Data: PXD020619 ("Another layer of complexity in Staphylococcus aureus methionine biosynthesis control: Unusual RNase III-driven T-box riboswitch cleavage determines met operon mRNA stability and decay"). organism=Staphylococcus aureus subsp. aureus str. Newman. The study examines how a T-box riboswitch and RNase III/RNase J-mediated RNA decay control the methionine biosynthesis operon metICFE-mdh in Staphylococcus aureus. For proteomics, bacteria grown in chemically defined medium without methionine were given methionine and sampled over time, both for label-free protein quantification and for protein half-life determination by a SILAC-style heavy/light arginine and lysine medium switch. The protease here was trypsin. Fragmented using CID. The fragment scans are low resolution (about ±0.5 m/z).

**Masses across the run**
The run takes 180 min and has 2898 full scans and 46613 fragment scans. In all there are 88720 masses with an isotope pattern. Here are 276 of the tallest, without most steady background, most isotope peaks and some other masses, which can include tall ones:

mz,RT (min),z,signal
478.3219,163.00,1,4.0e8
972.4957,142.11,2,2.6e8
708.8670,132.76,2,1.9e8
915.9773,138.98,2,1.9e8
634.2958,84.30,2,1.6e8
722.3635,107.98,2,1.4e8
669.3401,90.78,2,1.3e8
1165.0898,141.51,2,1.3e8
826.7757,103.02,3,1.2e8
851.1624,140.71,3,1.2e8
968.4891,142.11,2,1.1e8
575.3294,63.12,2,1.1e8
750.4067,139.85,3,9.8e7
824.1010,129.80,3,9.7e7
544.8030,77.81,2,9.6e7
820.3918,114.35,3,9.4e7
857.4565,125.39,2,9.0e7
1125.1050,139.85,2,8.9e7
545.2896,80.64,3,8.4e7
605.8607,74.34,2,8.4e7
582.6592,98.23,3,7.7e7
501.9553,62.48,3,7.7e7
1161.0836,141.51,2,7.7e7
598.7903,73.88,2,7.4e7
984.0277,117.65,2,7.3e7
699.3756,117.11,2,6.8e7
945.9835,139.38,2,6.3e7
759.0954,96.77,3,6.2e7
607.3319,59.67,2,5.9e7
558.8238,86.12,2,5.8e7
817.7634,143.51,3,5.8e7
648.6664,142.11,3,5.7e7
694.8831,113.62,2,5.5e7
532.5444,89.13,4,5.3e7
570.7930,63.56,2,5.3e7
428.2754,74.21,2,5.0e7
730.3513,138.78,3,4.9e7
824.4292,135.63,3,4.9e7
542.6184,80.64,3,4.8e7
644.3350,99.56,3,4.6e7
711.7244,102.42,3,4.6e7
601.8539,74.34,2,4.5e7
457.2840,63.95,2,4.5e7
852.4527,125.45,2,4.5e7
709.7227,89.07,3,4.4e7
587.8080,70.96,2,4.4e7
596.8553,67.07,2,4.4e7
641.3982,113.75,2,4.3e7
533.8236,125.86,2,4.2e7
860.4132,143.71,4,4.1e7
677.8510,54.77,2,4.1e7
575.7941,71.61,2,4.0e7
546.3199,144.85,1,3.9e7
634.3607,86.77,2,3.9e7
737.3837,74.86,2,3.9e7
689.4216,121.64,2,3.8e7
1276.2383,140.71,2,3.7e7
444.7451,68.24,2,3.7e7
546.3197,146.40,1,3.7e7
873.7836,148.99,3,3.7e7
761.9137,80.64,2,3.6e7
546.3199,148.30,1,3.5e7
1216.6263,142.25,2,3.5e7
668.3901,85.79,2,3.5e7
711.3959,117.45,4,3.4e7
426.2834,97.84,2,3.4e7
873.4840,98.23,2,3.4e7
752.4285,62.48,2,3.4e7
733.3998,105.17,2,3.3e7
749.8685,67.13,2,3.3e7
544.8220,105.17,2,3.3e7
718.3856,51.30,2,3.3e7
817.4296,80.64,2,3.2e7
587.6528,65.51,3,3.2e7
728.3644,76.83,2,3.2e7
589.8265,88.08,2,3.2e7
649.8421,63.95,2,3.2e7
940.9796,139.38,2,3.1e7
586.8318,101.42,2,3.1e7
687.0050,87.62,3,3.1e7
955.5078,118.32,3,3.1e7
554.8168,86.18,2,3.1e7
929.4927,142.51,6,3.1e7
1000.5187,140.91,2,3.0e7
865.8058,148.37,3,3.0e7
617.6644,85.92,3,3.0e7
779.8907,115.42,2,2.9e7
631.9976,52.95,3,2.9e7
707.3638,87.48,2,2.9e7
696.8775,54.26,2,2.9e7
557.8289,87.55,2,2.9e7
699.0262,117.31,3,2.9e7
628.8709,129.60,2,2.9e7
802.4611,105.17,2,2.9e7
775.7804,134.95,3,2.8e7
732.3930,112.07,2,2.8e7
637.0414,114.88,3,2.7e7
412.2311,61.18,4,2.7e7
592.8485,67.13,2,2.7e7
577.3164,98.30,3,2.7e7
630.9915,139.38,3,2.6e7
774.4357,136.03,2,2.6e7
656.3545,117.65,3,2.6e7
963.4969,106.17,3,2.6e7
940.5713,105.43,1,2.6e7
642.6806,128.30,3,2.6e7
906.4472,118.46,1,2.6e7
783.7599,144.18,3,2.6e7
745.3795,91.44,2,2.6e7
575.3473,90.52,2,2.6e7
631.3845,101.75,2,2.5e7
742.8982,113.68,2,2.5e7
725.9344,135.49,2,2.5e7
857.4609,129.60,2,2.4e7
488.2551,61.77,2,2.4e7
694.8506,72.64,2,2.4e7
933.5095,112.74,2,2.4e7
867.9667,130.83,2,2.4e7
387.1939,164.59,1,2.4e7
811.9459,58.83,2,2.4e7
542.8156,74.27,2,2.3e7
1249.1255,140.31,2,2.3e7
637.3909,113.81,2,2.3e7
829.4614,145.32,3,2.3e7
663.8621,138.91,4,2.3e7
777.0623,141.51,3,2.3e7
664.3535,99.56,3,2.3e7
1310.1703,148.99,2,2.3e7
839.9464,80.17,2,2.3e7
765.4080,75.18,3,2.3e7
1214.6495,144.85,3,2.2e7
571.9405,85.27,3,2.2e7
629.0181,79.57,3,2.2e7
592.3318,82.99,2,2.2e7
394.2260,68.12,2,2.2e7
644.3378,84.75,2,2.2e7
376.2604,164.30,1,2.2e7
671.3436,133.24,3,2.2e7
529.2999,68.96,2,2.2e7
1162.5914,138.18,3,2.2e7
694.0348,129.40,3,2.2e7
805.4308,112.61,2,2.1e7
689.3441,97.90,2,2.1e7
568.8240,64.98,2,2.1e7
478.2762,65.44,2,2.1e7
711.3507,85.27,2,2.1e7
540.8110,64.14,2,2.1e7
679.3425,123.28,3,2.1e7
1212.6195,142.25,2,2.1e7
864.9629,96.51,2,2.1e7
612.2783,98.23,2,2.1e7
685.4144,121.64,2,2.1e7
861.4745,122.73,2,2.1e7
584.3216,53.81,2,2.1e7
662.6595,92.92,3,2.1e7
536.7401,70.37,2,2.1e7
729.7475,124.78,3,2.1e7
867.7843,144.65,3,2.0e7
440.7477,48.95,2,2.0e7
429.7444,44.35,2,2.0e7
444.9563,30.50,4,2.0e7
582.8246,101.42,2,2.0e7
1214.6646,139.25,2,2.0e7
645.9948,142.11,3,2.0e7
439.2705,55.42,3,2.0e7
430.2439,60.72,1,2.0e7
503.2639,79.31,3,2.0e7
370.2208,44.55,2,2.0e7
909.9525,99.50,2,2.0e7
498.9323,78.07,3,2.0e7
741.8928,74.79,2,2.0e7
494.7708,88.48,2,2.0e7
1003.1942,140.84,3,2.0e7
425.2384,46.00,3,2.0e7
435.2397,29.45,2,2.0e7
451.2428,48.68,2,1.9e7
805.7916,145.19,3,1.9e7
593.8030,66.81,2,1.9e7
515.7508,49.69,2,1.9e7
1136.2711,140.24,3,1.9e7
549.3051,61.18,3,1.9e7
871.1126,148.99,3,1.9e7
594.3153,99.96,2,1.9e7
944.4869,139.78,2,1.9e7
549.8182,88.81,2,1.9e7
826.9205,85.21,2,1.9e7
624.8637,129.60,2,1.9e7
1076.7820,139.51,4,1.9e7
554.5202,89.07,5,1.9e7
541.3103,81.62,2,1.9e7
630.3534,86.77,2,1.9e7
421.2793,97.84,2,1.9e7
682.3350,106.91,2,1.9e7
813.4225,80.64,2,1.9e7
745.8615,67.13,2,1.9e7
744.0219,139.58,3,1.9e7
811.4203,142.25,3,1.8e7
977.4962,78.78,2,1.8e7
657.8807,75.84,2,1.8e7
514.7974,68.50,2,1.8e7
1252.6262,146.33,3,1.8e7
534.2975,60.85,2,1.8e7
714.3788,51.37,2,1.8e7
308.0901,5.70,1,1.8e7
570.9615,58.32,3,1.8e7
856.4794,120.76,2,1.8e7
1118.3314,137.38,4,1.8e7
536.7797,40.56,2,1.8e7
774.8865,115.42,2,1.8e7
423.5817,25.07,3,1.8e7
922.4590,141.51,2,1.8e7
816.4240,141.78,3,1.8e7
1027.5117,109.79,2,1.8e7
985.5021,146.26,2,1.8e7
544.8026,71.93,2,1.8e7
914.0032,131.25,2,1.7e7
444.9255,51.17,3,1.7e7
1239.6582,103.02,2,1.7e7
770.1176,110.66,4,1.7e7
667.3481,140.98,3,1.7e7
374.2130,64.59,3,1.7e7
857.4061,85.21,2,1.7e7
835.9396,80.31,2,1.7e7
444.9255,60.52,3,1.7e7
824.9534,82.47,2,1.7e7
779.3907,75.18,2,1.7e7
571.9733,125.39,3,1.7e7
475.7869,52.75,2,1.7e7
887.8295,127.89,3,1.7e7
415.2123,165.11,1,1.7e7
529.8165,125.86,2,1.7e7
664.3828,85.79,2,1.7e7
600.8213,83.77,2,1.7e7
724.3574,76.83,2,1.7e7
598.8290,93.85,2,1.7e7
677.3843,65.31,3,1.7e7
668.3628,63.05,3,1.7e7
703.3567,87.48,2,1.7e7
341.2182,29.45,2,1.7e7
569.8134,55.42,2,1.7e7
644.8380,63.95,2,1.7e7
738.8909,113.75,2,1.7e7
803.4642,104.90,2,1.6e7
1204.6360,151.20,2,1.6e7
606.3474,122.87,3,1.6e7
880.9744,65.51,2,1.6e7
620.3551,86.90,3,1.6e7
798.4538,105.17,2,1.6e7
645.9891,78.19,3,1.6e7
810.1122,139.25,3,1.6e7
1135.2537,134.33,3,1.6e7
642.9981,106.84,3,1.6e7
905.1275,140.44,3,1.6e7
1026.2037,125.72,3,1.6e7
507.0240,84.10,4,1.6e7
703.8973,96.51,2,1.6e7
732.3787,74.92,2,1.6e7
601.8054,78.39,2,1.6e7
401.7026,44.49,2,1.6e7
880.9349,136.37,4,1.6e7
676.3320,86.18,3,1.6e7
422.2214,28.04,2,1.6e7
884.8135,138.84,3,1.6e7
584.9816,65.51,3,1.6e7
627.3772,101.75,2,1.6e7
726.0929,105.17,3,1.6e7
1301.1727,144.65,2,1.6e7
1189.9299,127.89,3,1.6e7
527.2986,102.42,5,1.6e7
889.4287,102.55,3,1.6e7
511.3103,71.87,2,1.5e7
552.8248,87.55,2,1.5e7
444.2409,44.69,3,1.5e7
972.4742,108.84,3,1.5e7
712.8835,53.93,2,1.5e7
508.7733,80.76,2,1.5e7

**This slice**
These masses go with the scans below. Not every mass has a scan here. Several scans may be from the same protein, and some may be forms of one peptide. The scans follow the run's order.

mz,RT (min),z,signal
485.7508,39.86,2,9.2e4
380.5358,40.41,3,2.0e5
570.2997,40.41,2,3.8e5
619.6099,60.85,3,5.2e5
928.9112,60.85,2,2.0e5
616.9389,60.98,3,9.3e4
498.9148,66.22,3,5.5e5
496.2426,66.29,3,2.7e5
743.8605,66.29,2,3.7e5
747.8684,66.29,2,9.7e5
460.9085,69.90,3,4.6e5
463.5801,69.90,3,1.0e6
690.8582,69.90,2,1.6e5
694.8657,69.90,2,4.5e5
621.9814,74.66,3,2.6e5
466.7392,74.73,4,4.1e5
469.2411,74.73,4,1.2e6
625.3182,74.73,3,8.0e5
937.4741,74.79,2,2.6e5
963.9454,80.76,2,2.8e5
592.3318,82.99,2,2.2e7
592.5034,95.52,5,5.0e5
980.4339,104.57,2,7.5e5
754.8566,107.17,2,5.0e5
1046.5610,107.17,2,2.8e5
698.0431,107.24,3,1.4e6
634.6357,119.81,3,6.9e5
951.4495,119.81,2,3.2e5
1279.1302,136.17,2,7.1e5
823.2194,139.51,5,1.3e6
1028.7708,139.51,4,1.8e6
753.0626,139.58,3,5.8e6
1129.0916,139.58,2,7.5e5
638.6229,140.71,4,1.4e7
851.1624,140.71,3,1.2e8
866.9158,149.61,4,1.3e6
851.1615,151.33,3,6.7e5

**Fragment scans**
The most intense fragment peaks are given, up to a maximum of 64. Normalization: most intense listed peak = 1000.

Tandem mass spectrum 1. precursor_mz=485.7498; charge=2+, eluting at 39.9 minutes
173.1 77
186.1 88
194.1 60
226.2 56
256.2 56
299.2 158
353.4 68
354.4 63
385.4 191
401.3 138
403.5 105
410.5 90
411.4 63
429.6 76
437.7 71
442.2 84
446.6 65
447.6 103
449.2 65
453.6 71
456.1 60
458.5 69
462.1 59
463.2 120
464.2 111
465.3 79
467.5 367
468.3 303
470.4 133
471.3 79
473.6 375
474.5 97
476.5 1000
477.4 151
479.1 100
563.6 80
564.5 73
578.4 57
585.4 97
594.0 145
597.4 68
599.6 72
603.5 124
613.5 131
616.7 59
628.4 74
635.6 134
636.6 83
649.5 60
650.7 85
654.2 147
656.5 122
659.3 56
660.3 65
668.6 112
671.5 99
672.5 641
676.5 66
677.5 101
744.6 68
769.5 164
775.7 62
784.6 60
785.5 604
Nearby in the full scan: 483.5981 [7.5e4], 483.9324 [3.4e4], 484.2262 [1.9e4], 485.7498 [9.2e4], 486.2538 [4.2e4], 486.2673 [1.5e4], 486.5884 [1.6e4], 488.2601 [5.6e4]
Fragment matches: precursor-H2O++ (476.5) | y6 (672.5) | y7 (785.5) | b3 (299.2) | y4 (470.4) | y5 (585.4) | b2 (186.1) | y2 (256.2)
Ranking:
#1 NALSDDVTK(+8) 99%

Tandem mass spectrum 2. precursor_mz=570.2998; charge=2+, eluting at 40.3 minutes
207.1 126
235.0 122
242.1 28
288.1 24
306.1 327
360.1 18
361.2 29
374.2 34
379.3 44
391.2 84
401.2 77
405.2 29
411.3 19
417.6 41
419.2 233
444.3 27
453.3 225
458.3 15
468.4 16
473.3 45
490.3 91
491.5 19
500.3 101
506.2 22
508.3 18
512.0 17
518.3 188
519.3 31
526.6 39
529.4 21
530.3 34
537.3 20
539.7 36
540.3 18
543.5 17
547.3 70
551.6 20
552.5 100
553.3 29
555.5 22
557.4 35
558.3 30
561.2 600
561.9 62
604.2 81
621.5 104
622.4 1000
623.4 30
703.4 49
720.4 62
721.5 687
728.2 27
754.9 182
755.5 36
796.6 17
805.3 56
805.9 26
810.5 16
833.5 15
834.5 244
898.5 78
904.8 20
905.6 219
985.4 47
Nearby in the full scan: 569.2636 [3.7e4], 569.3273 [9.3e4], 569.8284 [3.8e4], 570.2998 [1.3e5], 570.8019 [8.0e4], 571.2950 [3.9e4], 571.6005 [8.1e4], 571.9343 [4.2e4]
Fragment matches: y6 (622.4) | y7 (721.5) | precursor-H2O++ (561.2) | b3 (306.1) | y8 (834.5) | b4 (419.2) | y9++ (453.3) | y9 (905.6) | b5 (518.3) | a2 (207.1) | b2 (235.0) | b5-H2O (500.3) | y4-H2O or a5 (490.3) | a4 (391.2) | b9 (898.5) | b4-H2O (401.2) | y7-H2O (703.4) | b10 (985.4) | y3 (379.3) | b6-H2O (557.4) | b5 M+1 (519.3) | y6 M+1 (623.4) | y2 (242.1) | b3-H2O (288.1) | y4 (508.3)
Ranking:
#1 SFALVGGEHSK(+8) 99%

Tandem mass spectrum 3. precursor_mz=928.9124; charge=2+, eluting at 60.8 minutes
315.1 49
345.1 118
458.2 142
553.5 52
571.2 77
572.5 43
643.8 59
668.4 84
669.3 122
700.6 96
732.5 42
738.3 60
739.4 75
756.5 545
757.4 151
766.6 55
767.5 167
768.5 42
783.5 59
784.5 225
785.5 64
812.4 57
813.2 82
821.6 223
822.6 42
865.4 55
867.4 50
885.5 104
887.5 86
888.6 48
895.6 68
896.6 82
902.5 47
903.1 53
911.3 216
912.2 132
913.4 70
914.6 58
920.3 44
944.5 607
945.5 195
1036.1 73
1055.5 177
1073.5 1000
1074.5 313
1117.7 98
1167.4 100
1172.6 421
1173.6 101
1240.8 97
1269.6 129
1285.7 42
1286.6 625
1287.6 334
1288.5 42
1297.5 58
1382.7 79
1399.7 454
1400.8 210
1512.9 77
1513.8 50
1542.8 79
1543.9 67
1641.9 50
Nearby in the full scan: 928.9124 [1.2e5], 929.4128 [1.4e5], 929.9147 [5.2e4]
Fragment matches: y9 (1073.5) | y11 (1286.6) | y8 (944.5) | a7 or y6 (756.5) | y12 (1399.7) | y10 (1172.6) | y11 M+1 (1287.6) | y9 M+1 (1074.5) | b7 (784.5) | y14++ (821.6) | y12 M+1 (1400.8) | y8 M+1 (945.5) | y9-H2O (1055.5) | b7-NH3 (767.5) | b4 (458.2) | y11-NH3 (1269.6) | y5 (669.3) | b3 (345.1) | y15++ (885.5) | y10 M+1 (1173.6) | y12++ (700.6) | y7 (887.5) | b6-NH3 (668.4) | b8-NH3 (896.6) | b14 (1542.8) | y12-NH3 (1382.7) | y13 (1512.9) | y6-NH3 (739.4) | b8-H2O (895.6) | b14 M+1 (1543.9) | b7 M+1 (785.5) | y6-H2O (738.3) | y11++ (643.8) | b7-H2O (766.6) | b5-H2O (553.5) | y13 M+1 (1513.8) | y14 (1641.9) | y2 (315.1) | y7 M+1 (888.6) | b7-NH3 M+1 (768.5)
Ranking:
#1 SQEILNVEGMSC(cam)GHC(cam)K(+8) 99%

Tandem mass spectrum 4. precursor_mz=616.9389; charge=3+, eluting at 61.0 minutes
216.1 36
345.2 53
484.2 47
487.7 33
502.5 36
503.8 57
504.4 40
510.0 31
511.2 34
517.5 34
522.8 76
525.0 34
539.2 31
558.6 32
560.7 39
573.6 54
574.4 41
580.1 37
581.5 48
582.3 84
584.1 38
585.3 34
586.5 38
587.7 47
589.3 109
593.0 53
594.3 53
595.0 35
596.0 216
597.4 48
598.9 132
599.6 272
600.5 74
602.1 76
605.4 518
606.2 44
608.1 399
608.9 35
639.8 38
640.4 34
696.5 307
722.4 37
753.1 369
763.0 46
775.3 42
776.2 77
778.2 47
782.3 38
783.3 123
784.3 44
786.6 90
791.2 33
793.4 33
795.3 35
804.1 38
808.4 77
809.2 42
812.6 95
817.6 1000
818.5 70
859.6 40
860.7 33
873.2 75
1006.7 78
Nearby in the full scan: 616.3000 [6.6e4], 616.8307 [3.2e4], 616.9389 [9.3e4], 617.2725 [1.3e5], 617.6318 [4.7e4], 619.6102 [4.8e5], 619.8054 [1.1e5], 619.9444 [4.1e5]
Against scan 3, the neutral mass is about 8.02 Da lighter. Recurring here: scan 3's b3. Moved by the same mass, divided by the ion's charge: scan 3's y11++ to 639.8, y12++ to 696.5, y14++ to 817.6.
Fragment matches: y14++ (817.6) | y13++ (753.1) | y12++ (696.5) | b3 (345.2) | y11++ (639.8) | b2 (216.1)
Ranking:
#1 SQEILNVEGMSC(cam)GHC(cam)K 90%

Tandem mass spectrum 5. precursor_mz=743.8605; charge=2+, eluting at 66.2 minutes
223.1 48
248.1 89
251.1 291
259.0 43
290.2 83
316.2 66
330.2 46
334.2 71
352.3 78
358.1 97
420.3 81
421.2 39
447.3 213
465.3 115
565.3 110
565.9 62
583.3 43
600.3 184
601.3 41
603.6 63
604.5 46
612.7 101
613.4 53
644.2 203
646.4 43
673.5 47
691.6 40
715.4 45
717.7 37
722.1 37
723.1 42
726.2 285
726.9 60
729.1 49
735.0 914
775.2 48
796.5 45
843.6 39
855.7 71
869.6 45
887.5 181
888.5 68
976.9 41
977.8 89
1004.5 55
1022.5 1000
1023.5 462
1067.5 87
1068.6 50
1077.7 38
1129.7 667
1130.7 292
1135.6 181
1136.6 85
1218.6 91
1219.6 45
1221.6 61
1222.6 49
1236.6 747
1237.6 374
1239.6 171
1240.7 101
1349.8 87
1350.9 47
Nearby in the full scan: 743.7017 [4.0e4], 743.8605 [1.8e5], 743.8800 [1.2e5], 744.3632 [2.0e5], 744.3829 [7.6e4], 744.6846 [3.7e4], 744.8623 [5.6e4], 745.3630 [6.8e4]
Fragment matches: y9 (1022.5) | precursor-H2O++ (735.0) | y11 (1236.6) | y9 M+1 (1023.5) | y11 M+1 (1237.6) | b2 (251.1) | b4-H2O (447.3) | y10 (1135.6) | b11 (1239.6) | b4 (465.3) | b11 M+1 (1240.7) | y11-H2O (1218.6) | y2 (248.1) | y12 (1349.8) | b9 (1067.5) | y10 M+1 (1136.6) | y4 (420.3) | b3 (352.3) | b3-H2O (334.2) | b11-H2O (1221.6) | y9-H2O (1004.5) | b9 M+1 (1068.6) | a2 (223.1) | y12 M+1 (1350.9)
Ranking:
#1 HLTIPENFDGDTK 99%

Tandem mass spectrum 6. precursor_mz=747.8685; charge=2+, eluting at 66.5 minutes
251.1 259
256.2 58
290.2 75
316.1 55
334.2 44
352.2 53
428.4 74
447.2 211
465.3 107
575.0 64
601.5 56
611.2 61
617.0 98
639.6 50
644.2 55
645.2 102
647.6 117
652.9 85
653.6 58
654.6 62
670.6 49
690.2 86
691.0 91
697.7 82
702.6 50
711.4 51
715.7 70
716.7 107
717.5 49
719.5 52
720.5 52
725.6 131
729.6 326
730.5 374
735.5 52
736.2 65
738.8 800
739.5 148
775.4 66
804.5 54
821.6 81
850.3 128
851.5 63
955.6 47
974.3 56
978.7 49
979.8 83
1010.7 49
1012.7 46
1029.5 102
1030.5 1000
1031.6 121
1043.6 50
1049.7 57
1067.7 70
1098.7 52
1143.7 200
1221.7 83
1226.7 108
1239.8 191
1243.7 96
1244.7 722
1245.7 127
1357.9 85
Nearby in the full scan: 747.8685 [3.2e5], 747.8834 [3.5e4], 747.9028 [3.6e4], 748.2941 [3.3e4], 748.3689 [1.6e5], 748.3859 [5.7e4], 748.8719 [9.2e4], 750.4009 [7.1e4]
Compared with scan 5, the neutral mass is about 8.02 Da heavier. The peaks in common include that scan's b2, b3, b4, b9 and b11. Shifted by that mass: scan 5's y2 to 256.2, y4 to 428.4, y9 to 1030.5, y10 to 1143.7, y11 to 1244.7.
Fragment matches: y9 (1030.5) | precursor-H2O++ (738.8) | y11 (1244.7) | b2 (251.1) | b4-H2O (447.2) | y10 (1143.7) | b11 (1239.8) | y11 M+1 (1245.7) | y9 M+1 (1031.6) | y11-H2O (1226.7) | b4 (465.3) | y6 (690.2) | y12 (1357.9) | b11-H2O (1221.7) | y4 (428.4) | b9 (1067.7) | y2 (256.2) | b9-H2O (1049.7) | y7 (804.5) | b3 (352.2) | b3-H2O (334.2)
Ranking:
#1 HLTIPENFDGDTK(+8) 99%

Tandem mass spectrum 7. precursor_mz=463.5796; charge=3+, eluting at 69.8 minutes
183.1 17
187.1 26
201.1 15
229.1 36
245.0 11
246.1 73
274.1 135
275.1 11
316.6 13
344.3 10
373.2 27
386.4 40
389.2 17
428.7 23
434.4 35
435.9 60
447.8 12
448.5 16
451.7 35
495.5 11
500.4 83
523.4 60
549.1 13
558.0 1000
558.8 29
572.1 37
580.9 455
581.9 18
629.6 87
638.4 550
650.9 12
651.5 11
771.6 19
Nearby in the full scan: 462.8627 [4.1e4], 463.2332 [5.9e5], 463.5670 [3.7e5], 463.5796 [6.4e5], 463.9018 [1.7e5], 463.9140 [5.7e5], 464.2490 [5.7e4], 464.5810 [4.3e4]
Fragment matches: y11++ (638.4) | y10++ (580.9) | y11-H2O++ (629.6) | y9++ (523.4) | b2 (229.1) | y6++ (373.2) | y7-H2O++ (428.7)
Ranking:
#1 IDDNGELHLLNK(+8) 99%

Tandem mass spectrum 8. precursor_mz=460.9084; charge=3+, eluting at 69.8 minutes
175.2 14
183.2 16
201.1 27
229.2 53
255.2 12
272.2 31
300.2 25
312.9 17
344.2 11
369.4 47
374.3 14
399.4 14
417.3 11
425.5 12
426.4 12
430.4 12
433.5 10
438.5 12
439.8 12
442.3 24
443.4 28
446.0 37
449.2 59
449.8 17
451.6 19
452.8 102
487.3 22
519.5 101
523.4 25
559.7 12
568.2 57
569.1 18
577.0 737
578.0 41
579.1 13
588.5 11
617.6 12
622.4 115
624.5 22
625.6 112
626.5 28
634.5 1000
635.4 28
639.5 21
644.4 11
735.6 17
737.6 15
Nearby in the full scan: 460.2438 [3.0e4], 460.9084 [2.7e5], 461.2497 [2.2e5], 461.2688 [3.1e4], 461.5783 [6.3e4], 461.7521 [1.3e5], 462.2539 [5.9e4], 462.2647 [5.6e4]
Against scan 7, this peptide measures about 8.01 Da lighter. Shared peaks include that scan's b2. Shifted by that mass, divided by the ion's charge: that scan's y6++ to 369.4, y9++ to 519.5, y10++ to 577.0, y11++ to 634.5.
Fragment matches: y11++ (634.5) | y10++ (577.0) | y11-H2O++ (625.6) | y9++ (519.5) | b2 (229.2) | y6++ (369.4) | a2 (201.1) | y5 (624.5) | y4 (487.3)
Ranking:
#1 IDDNGELHLLNK 99%

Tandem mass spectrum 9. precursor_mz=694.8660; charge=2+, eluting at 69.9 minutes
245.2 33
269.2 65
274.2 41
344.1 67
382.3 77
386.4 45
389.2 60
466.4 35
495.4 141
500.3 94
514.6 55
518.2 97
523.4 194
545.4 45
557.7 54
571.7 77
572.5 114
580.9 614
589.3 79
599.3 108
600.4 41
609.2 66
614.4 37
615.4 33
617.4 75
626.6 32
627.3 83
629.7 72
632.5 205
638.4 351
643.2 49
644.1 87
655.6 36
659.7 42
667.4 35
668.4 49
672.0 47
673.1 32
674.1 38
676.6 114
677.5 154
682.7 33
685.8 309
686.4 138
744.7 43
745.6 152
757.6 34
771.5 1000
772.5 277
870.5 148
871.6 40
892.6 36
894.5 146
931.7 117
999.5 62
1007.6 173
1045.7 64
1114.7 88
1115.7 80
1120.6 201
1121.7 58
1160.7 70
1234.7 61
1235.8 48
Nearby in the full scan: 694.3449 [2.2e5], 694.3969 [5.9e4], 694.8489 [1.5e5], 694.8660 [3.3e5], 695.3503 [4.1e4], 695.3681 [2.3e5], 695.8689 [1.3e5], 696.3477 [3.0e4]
Same neutral mass as scan 7, at another charge and at about the same time. Shared peaks include scan 7's y9++, y10++ and y11++.
Fragment matches: y10++ (580.9) | y11++ (638.4) | precursor-H2O++ (685.8) | y5 (632.5) | b10 (1120.6) | y9++ (523.4) | b9 (1007.6) | y6 (745.6) | b8 (894.5) | y4 (495.4) | y8 (931.7) | b6-NH3 (627.3) | y3 (382.3) | y10 (1160.7) | b3 (344.1) | y2 (269.2) | y9 (1045.7) | b11 (1234.7) | b10 M+1 (1121.7) | b11 M+1 (1235.8) | y5-H2O (614.4) | y8++ (466.4)
Ranking:
#1 IDDNGELHLLNK(+8) 99%

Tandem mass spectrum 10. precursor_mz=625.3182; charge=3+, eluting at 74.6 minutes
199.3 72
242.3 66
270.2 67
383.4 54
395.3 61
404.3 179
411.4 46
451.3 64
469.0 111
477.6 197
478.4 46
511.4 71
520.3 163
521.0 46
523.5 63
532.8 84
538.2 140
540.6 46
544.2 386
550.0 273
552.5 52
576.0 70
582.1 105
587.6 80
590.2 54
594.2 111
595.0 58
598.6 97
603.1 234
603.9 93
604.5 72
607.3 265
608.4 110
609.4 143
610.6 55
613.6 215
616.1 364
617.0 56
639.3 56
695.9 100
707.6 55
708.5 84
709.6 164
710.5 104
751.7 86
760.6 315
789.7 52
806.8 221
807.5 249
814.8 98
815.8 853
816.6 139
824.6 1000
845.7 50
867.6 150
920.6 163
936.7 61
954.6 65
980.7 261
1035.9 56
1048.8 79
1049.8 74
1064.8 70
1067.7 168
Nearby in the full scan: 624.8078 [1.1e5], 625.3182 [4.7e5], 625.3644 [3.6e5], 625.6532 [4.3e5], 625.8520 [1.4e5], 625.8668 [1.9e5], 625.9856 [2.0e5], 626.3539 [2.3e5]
Fragment matches: y14++ (824.6) | y14-H2O++ (815.8) | y14-H2O+++ (544.2) | y13++ (760.6) | y14+++ (550.0) | y7 (807.5) | y7++ (404.3) | b9 (1067.7) | b8 (920.6) | y5 (609.4) | y8-H2O++ (469.0) | y12++ (695.9) | y13-H2O++ (751.7) | a2 (199.3) | y8 (954.6) | y3 (451.3) | y5 M+1 (610.6) | y4 (552.5) | b15++ (845.7)
Ranking:
#1 LIQELAHDFPTGTHER(+10) 99%

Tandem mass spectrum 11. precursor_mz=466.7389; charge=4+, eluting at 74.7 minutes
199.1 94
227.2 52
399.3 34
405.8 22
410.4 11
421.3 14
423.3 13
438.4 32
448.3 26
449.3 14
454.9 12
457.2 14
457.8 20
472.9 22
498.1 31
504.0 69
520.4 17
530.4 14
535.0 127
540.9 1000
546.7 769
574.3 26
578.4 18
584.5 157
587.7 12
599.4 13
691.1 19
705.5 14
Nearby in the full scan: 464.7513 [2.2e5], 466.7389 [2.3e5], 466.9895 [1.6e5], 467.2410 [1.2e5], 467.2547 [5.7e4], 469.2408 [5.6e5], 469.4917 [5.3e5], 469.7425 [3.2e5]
Fragment matches: y14-H2O+++ (540.9) | y14+++ (546.7) | y15+++ (584.5) | a2 (199.1) | y13+++ (504.0) | b2 (227.2) | y7++ (399.3) | y8++ (472.9)
Ranking:
#1 LIQELAHDFPTGTHER 99%

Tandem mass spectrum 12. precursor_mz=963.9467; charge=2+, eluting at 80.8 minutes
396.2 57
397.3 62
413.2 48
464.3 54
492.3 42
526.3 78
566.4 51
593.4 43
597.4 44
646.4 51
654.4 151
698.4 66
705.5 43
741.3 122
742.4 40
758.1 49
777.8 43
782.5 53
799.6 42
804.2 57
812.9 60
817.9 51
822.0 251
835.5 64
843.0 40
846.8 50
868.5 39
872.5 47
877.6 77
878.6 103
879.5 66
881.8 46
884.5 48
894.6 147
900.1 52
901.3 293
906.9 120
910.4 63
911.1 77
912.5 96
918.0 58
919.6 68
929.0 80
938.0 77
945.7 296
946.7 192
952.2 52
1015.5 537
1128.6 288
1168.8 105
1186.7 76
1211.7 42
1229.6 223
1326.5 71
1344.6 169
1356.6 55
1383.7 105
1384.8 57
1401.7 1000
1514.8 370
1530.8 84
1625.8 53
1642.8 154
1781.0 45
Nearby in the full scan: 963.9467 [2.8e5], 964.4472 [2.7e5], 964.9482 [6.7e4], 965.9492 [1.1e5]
Fragment matches: y13 (1401.7) | y9 (1015.5) | y14 (1514.8) | y8 (901.3) | y10 (1128.6) | y15++ (822.0) | y11 (1229.6) | y12 (1344.6) | y15 (1642.8) | y6 (654.4) | b9-H2O (894.6) | y7 (741.3) | y17++ (906.9) | b14-H2O (1383.7) | y16++ (878.6) | b9 (912.5) | b15 (1530.8) | b11 (1186.7) | b7 (698.4) | y3 (397.3) | b4-NH3 (396.2) | b8-NH3 (782.5) | y15-NH3 (1625.8) | b6-NH3 (566.4) | y14++ (758.1) | b4 (413.2) | b17 (1781.0) | y5 (597.4) | y11-H2O (1211.7) | y7 M+1 (742.4)
Ranking:
#1 NGLQLGDTLNC(cam)SGAESYK 99%

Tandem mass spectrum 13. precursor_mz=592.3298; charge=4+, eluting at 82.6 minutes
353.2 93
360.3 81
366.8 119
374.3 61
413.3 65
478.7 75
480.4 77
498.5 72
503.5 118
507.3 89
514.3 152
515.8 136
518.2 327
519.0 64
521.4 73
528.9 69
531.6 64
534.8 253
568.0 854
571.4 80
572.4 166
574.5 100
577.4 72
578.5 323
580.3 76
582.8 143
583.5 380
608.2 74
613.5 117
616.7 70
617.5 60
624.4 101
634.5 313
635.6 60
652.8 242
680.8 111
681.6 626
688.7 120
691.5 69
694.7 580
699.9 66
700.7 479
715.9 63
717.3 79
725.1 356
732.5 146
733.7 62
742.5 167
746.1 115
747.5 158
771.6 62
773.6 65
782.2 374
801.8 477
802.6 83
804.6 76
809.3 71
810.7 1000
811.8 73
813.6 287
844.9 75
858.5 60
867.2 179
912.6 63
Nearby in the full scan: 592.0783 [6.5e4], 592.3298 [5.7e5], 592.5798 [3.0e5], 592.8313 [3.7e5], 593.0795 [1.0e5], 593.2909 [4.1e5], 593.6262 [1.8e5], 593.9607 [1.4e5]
Fragment matches: y16++ (810.7) | y10++ (568.0) | y13++ (681.6) | y21+++ (700.7) | y15++ (782.2) | y14++ (725.1) | y17+++ (578.5) | b6 (634.5) | b7 (747.5) | y6 (732.5) | y6++ (366.8) | b10++ or b5-H2O (503.5) | y22+++ (746.1) | y11++ (624.4) | b8 (804.6) | b5 (521.4) | y6 M+1 (733.7)
Ranking:
#1 MK(+8)PVGLIGNSGGIVSSEPLSHLR(+10) 99%

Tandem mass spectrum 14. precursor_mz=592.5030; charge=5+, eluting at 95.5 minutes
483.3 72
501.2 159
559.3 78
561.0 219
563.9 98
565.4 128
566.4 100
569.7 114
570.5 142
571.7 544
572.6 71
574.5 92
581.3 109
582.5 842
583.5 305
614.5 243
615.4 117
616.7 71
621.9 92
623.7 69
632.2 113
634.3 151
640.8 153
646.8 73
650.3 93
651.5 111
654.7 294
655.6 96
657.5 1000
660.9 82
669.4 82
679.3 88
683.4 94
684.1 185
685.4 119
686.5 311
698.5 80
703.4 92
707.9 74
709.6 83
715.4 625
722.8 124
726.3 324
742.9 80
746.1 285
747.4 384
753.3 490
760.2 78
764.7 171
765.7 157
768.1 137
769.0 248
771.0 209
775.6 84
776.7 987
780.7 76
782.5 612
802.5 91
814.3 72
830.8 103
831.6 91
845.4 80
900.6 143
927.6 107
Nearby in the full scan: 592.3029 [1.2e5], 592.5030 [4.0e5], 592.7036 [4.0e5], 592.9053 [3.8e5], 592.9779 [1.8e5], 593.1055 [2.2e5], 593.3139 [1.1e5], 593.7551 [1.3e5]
Fragment matches: none made
Ranking: no reliable match

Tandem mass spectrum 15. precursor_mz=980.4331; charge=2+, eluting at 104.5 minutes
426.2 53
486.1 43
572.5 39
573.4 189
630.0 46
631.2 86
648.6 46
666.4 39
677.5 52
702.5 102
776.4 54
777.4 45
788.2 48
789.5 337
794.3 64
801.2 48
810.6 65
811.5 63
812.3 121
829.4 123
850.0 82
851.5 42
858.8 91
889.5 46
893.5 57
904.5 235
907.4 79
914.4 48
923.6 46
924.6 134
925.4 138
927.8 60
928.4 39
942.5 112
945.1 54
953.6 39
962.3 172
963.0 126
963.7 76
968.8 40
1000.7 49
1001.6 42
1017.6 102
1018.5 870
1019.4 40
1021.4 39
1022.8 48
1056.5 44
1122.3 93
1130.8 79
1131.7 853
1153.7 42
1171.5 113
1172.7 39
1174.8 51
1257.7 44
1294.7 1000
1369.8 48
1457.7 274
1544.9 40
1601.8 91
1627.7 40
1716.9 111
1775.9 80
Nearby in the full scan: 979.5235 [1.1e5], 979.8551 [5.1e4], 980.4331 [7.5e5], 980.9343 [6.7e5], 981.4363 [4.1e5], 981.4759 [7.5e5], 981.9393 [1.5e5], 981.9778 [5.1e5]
Fragment matches: y10 (1294.7) | y8 (1018.5) | y9 (1131.7) | y6 (789.5) | y11 (1457.7) | y7 (904.5) | y4 (573.4) | b8-NH3 (925.4) | b7 (829.4) | b7-NH3 (812.3) | b10 (1171.5) | b8 (942.5) | y14 (1716.9) | y5 (702.5) | y13 (1601.8) | y14++ (858.8) | y14-H2O++ (850.0) | b15 (1775.9) | y3 (426.2) | y15++ (923.6) | b9 (1056.5) | b5-NH3 (486.1) | b10-H2O (1153.7) | y8 M+1 (1019.4) | y12 (1544.9) | b10 M+1 (1172.7) | b6 (666.4)
Ranking:
#1 NEDGSYYLNDSEFQLR(+10) 99%

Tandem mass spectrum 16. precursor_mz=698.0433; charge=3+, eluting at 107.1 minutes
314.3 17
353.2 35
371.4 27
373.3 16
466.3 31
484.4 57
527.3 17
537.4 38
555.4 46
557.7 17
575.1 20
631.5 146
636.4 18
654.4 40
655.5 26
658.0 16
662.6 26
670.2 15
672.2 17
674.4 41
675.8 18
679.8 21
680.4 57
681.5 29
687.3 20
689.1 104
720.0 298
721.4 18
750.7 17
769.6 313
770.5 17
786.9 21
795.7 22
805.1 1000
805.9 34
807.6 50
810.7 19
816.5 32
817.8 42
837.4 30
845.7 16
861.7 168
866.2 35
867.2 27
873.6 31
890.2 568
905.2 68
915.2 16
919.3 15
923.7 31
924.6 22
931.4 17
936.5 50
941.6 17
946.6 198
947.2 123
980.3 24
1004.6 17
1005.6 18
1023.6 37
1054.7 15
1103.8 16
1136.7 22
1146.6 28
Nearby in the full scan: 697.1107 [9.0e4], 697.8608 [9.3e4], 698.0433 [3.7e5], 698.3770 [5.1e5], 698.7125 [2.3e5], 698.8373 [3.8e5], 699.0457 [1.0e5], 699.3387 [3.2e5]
Fragment matches: y15++ (805.1) | y17++ (890.2) | y14++ (769.6) | y13++ (720.0) | y18++ (946.6) | y16++ (861.7) | y18+++ (631.5) | b5 (484.4) | b6 (555.4) | b7 (654.4) | b4-H2O (353.2) | b5-H2O (466.3) | b4 (371.4)
Ranking:
#1 SLLGIAVPTQIATHDSDFAK(+8) 90%

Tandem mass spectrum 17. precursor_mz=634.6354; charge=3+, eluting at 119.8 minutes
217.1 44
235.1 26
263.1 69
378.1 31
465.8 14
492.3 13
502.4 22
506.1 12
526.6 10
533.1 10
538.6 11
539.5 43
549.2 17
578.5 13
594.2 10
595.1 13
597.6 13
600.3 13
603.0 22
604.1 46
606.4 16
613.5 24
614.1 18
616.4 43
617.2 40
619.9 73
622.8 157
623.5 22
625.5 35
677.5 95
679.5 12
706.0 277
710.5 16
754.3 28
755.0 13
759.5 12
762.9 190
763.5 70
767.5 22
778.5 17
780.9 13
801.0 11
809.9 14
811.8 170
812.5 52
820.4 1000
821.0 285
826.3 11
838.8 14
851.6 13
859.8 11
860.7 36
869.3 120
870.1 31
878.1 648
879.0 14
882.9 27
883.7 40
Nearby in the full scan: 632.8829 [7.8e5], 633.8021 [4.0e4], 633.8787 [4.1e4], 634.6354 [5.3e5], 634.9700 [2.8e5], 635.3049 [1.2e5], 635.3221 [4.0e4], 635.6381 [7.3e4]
Fragment matches: y13++ (820.4) | y14++ (878.1) | y11++ (706.0) | y12++ (762.9) | y13-H2O++ or y13-NH3++ (811.8) | y14-H2O++ or y14-NH3++ (869.3) | y10++ (677.5) | b2 (263.1) | y9++ (604.1) | y8++ (539.5) | b3 (378.1) | a2 (235.1) | y5-H2O (613.5) | y4 (502.4) | y6 (767.5)
Ranking:
#1 FDDNGFEFYK(+8)ESLFK(+8) 99%

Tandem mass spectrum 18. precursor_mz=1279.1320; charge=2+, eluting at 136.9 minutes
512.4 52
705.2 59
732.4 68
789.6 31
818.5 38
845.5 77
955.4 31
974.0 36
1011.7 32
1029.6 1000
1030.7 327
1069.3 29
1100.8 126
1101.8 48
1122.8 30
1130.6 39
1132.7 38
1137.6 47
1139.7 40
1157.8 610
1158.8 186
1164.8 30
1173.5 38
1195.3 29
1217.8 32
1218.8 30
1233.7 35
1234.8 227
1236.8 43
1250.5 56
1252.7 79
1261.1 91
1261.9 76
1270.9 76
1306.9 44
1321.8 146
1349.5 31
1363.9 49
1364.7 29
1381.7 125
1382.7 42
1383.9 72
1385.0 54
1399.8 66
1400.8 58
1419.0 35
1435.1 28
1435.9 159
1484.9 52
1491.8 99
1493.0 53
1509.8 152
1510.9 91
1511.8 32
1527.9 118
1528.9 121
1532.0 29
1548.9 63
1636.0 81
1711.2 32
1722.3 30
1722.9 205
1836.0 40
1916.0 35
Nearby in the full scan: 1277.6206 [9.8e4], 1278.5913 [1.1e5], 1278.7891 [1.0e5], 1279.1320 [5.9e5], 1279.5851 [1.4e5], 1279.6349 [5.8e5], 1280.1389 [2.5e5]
Fragment matches: y10 (1234.8) | y15 (1722.9) | y12 (1435.9) | y11 (1321.8) | y14 (1636.0) | y7 (845.5) | y6 (732.4) | y13 (1548.9) | y9 (1137.6) | b12-NH3 (1306.9) | b11 (1236.8) | y16 (1836.0) | y10-NH3 (1217.8) | b10 (1122.8)
Ranking:
#1 QFIGEFISSLNSPEYIANQYTK(+8) 90%

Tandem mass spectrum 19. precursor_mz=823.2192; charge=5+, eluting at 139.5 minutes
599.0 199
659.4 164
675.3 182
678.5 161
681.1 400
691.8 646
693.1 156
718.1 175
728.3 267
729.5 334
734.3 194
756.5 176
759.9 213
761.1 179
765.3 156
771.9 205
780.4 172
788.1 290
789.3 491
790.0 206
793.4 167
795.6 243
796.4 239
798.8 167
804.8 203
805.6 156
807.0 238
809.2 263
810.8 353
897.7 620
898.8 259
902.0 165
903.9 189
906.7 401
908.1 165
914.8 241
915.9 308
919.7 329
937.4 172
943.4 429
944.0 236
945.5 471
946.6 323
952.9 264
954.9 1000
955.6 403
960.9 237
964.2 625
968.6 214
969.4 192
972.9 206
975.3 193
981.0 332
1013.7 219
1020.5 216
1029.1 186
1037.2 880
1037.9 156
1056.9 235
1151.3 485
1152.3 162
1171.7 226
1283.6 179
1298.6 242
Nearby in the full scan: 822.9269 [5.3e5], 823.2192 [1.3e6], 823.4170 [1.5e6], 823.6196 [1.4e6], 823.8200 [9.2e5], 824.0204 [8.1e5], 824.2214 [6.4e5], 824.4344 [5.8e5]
Fragment matches: b18++ (1037.2) | b18+++ (691.8) | b20++ (1151.3) | y7 or y16++ (906.7) | y18+++ (681.1) | b19+++ (729.5) | b16++ (915.9) | b10 (1171.7) | y18++ (1020.5) | b17++ (972.9) | b12++ (678.5)
Ranking:
#1 THDIEAEIFDLAEK(+8)PLNQLDFSGTTPSIDEIK(+8)QNMK(+8) 90%

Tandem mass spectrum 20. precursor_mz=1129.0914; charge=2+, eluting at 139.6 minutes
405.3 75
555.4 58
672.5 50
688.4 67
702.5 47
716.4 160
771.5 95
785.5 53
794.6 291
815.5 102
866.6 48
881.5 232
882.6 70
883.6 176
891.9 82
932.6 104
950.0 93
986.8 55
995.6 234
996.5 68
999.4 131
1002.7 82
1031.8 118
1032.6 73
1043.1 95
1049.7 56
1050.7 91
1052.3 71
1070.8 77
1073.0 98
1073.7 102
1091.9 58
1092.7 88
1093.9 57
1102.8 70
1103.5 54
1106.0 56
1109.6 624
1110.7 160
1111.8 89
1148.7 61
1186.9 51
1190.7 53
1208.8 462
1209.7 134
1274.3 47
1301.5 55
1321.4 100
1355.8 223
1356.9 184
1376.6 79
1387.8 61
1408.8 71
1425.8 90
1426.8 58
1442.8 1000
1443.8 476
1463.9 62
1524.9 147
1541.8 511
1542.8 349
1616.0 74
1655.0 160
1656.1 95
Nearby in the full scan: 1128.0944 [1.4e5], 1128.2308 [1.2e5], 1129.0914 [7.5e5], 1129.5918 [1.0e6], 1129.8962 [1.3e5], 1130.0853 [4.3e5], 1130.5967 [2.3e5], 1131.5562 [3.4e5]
Fragment matches: y12 (1442.8) | y9 (1109.6) | y13 (1541.8) | y12 M+1 (1443.8) | y10 (1208.8) | y13 M+1 (1542.8) | y6 (794.6) | y8 (995.6) | y7 (881.5) | y11 (1355.8) | y11 M+1 (1356.9) | y9 M+1 (1110.7) | y14 (1655.0) | b6 (716.4) | y13-NH3 (1524.9) | y10 M+1 (1209.7) | y17++ (999.4) | b7 (815.5) | y13++ (771.5) | y14 M+1 (1656.1) | y12-NH3 (1425.8) | y9-NH3 (1092.7) | y15++ (891.9) | y3 (405.3) | y7 M+1 (882.6) | y8 M+1 (996.5) | a6 (688.4) | b13 (1463.9) | b10 (1148.7) | y9++ (555.4) | y12-NH3 M+1 (1426.8) | b9 (1049.7) | y10-H2O (1190.7)
Ranking:
#1 LFVDQIVSFVNNSPYEHLK(+8) 99%

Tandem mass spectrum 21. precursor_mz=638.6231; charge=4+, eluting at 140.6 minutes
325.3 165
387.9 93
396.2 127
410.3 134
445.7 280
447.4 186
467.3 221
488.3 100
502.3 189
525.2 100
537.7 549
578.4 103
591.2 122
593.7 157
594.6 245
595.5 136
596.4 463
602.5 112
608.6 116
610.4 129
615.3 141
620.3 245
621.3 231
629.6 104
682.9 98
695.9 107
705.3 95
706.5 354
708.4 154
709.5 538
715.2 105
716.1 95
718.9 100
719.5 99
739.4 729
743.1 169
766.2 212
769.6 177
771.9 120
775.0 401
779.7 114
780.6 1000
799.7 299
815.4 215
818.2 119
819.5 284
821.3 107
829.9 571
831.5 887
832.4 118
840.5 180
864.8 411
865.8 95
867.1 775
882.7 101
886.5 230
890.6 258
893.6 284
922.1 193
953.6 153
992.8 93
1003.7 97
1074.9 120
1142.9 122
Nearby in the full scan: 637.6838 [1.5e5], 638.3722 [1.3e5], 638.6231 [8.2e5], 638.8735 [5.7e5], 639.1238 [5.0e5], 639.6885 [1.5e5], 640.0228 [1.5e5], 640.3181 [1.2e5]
Fragment matches: b6 (709.5) | b5 (596.4) | b14++ (819.5) | y15++ (893.6) | y7 (815.4) | y16++ (922.1) | y5 (615.3) | b5-H2O (578.4) | b12++ (682.9)
Ranking:
#1 HVFVIIGVILC(cam)IC(cam)IVVTAIHFK 90%

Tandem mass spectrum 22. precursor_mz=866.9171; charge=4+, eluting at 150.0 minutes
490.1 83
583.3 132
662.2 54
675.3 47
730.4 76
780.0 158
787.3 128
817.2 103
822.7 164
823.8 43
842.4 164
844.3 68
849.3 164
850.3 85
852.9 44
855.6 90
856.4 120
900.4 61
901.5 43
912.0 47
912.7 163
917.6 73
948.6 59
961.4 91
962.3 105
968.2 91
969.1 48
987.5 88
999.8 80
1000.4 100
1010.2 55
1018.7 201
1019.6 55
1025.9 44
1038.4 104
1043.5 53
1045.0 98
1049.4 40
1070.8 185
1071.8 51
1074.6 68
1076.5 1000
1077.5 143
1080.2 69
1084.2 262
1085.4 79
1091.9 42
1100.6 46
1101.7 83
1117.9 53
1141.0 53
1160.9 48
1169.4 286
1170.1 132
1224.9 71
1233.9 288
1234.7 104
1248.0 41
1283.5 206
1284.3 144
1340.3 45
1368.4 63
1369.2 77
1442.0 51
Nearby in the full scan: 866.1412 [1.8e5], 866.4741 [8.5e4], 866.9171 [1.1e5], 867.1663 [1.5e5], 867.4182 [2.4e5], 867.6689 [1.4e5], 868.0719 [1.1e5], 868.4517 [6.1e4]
Fragment matches: none made
Ranking: unidentified

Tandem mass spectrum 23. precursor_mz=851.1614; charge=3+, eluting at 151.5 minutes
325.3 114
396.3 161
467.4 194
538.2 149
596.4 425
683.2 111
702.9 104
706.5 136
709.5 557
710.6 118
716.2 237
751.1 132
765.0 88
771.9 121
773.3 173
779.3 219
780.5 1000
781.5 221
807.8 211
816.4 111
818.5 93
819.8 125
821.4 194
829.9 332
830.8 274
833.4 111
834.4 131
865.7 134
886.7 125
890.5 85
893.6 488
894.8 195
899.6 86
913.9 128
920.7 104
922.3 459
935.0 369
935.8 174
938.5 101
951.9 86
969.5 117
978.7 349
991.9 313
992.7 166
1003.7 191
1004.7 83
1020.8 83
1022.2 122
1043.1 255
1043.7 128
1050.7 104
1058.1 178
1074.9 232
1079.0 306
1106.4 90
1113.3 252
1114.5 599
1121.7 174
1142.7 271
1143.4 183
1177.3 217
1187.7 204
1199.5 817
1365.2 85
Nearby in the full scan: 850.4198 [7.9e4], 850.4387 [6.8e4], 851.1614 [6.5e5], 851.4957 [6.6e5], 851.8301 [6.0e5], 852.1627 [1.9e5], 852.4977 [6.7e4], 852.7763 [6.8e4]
The same neutral mass as scan 21, in a different charge state, but 11 min later. Recurring here: scan 21's b5, b6, b12++, b14++, y15++ and y16++.
Fragment matches: b6 (709.5) | y15++ (893.6) | y16++ (922.3) | b5 (596.4) | y17++ or b9 (978.7) | y10 (1187.7) | b8 (865.7) | b14++ (819.8) | b6 M+1 (710.6) | b12++ (683.2)
Ranking:
#1 HVFVIIGVILC(cam)IC(cam)IVVTAIHFK 90%

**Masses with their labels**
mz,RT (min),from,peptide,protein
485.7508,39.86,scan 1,NALSDDVTK(+8),Ferrichrome ABC transporter lipoprotein (A0A0H3K9U6)
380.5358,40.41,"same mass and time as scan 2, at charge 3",SFALVGGEHSK(+8),ccpA
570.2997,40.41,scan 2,SFALVGGEHSK(+8),ccpA
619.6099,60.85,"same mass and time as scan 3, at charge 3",SQEILNVEGMSC(cam)GHC(cam)K(+8),copZ
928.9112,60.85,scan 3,SQEILNVEGMSC(cam)GHC(cam)K(+8),copZ
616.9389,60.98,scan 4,SQEILNVEGMSC(cam)GHC(cam)K,copZ
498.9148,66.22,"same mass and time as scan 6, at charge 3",HLTIPENFDGDTK(+8),SAV1921
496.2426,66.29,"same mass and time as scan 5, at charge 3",HLTIPENFDGDTK,SAV1921
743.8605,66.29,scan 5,HLTIPENFDGDTK,SAV1921
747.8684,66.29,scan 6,HLTIPENFDGDTK(+8),SAV1921
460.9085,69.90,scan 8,IDDNGELHLLNK,SAV1921
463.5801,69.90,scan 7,IDDNGELHLLNK(+8),SAV1921
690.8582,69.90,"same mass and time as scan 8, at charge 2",IDDNGELHLLNK,SAV1921
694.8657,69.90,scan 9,IDDNGELHLLNK(+8),SAV1921
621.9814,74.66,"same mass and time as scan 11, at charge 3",LIQELAHDFPTGTHER,SAV1921
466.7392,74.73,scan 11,LIQELAHDFPTGTHER,SAV1921
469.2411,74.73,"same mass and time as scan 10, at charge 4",LIQELAHDFPTGTHER(+10),SAV1921
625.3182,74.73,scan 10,LIQELAHDFPTGTHER(+10),SAV1921
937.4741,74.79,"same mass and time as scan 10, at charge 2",LIQELAHDFPTGTHER(+10),SAV1921
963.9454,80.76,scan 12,NGLQLGDTLNC(cam)SGAESYK,ccpA
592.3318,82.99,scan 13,MK(+8)PVGLIGNSGGIVSSEPLSHLR(+10),azo1
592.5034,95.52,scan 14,unassigned,-
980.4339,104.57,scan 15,NEDGSYYLNDSEFQLR(+10),azo1
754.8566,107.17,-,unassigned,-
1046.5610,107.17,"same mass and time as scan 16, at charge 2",SLLGIAVPTQIATHDSDFAK(+8),azo1
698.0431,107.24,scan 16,SLLGIAVPTQIATHDSDFAK(+8),azo1
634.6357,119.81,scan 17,FDDNGFEFYK(+8)ESLFK(+8),SAV1921
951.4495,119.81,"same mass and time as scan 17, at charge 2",FDDNGFEFYK(+8)ESLFK(+8),SAV1921
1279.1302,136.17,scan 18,QFIGEFISSLNSPEYIANQYTK(+8),Peptidase M16 family protein (A0A0H3K8A8)
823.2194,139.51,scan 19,THDIEAEIFDLAEK(+8)PLNQLDFSGTTPSIDEIK(+8)QNMK(+8),azo1
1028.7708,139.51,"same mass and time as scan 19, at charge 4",THDIEAEIFDLAEK(+8)PLNQLDFSGTTPSIDEIK(+8)QNMK(+8),azo1
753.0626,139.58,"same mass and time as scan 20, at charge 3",LFVDQIVSFVNNSPYEHLK(+8),azo1
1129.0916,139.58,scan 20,LFVDQIVSFVNNSPYEHLK(+8),azo1
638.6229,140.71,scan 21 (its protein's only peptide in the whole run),HVFVIIGVILC(cam)IC(cam)IVVTAIHFK,Protein of uncharacterized function (DUF1433) (A0A5S9C563) (rests on one peptide)
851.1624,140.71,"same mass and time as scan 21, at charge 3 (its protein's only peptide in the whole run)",HVFVIIGVILC(cam)IC(cam)IVVTAIHFK,Protein of uncharacterized function (DUF1433) (A0A5S9C563) (rests on one peptide)
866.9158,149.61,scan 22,unassigned,-
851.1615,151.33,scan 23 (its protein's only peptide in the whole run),HVFVIIGVILC(cam)IC(cam)IVVTAIHFK,Protein of uncharacterized function (DUF1433) (A0A5S9C563) (rests on one peptide)

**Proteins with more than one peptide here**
- Scans 2 and 12: 2 peptides of Catabolite control protein A (ccpA, P67655). These scans cover residues 179-189 and 206-223 of its 329 residues.
- Scans 5, 6, 7, 8, 9, 10, 11 and 17: 4 peptides of Uncharacterized protein SAV1921 (SAV1921, Q99SW6). These scans cover residues 68-79, 125-140, 173-187 and 230-242 of its 342 residues.
- Scans 13, 15, 16, 19 and 20: 5 peptides of FMN-dependent NADPH-azoreductase (azo1, Q50H63). These scans cover residues 29-64, 105-127, 132-167 and 170-188 of its 188 residues.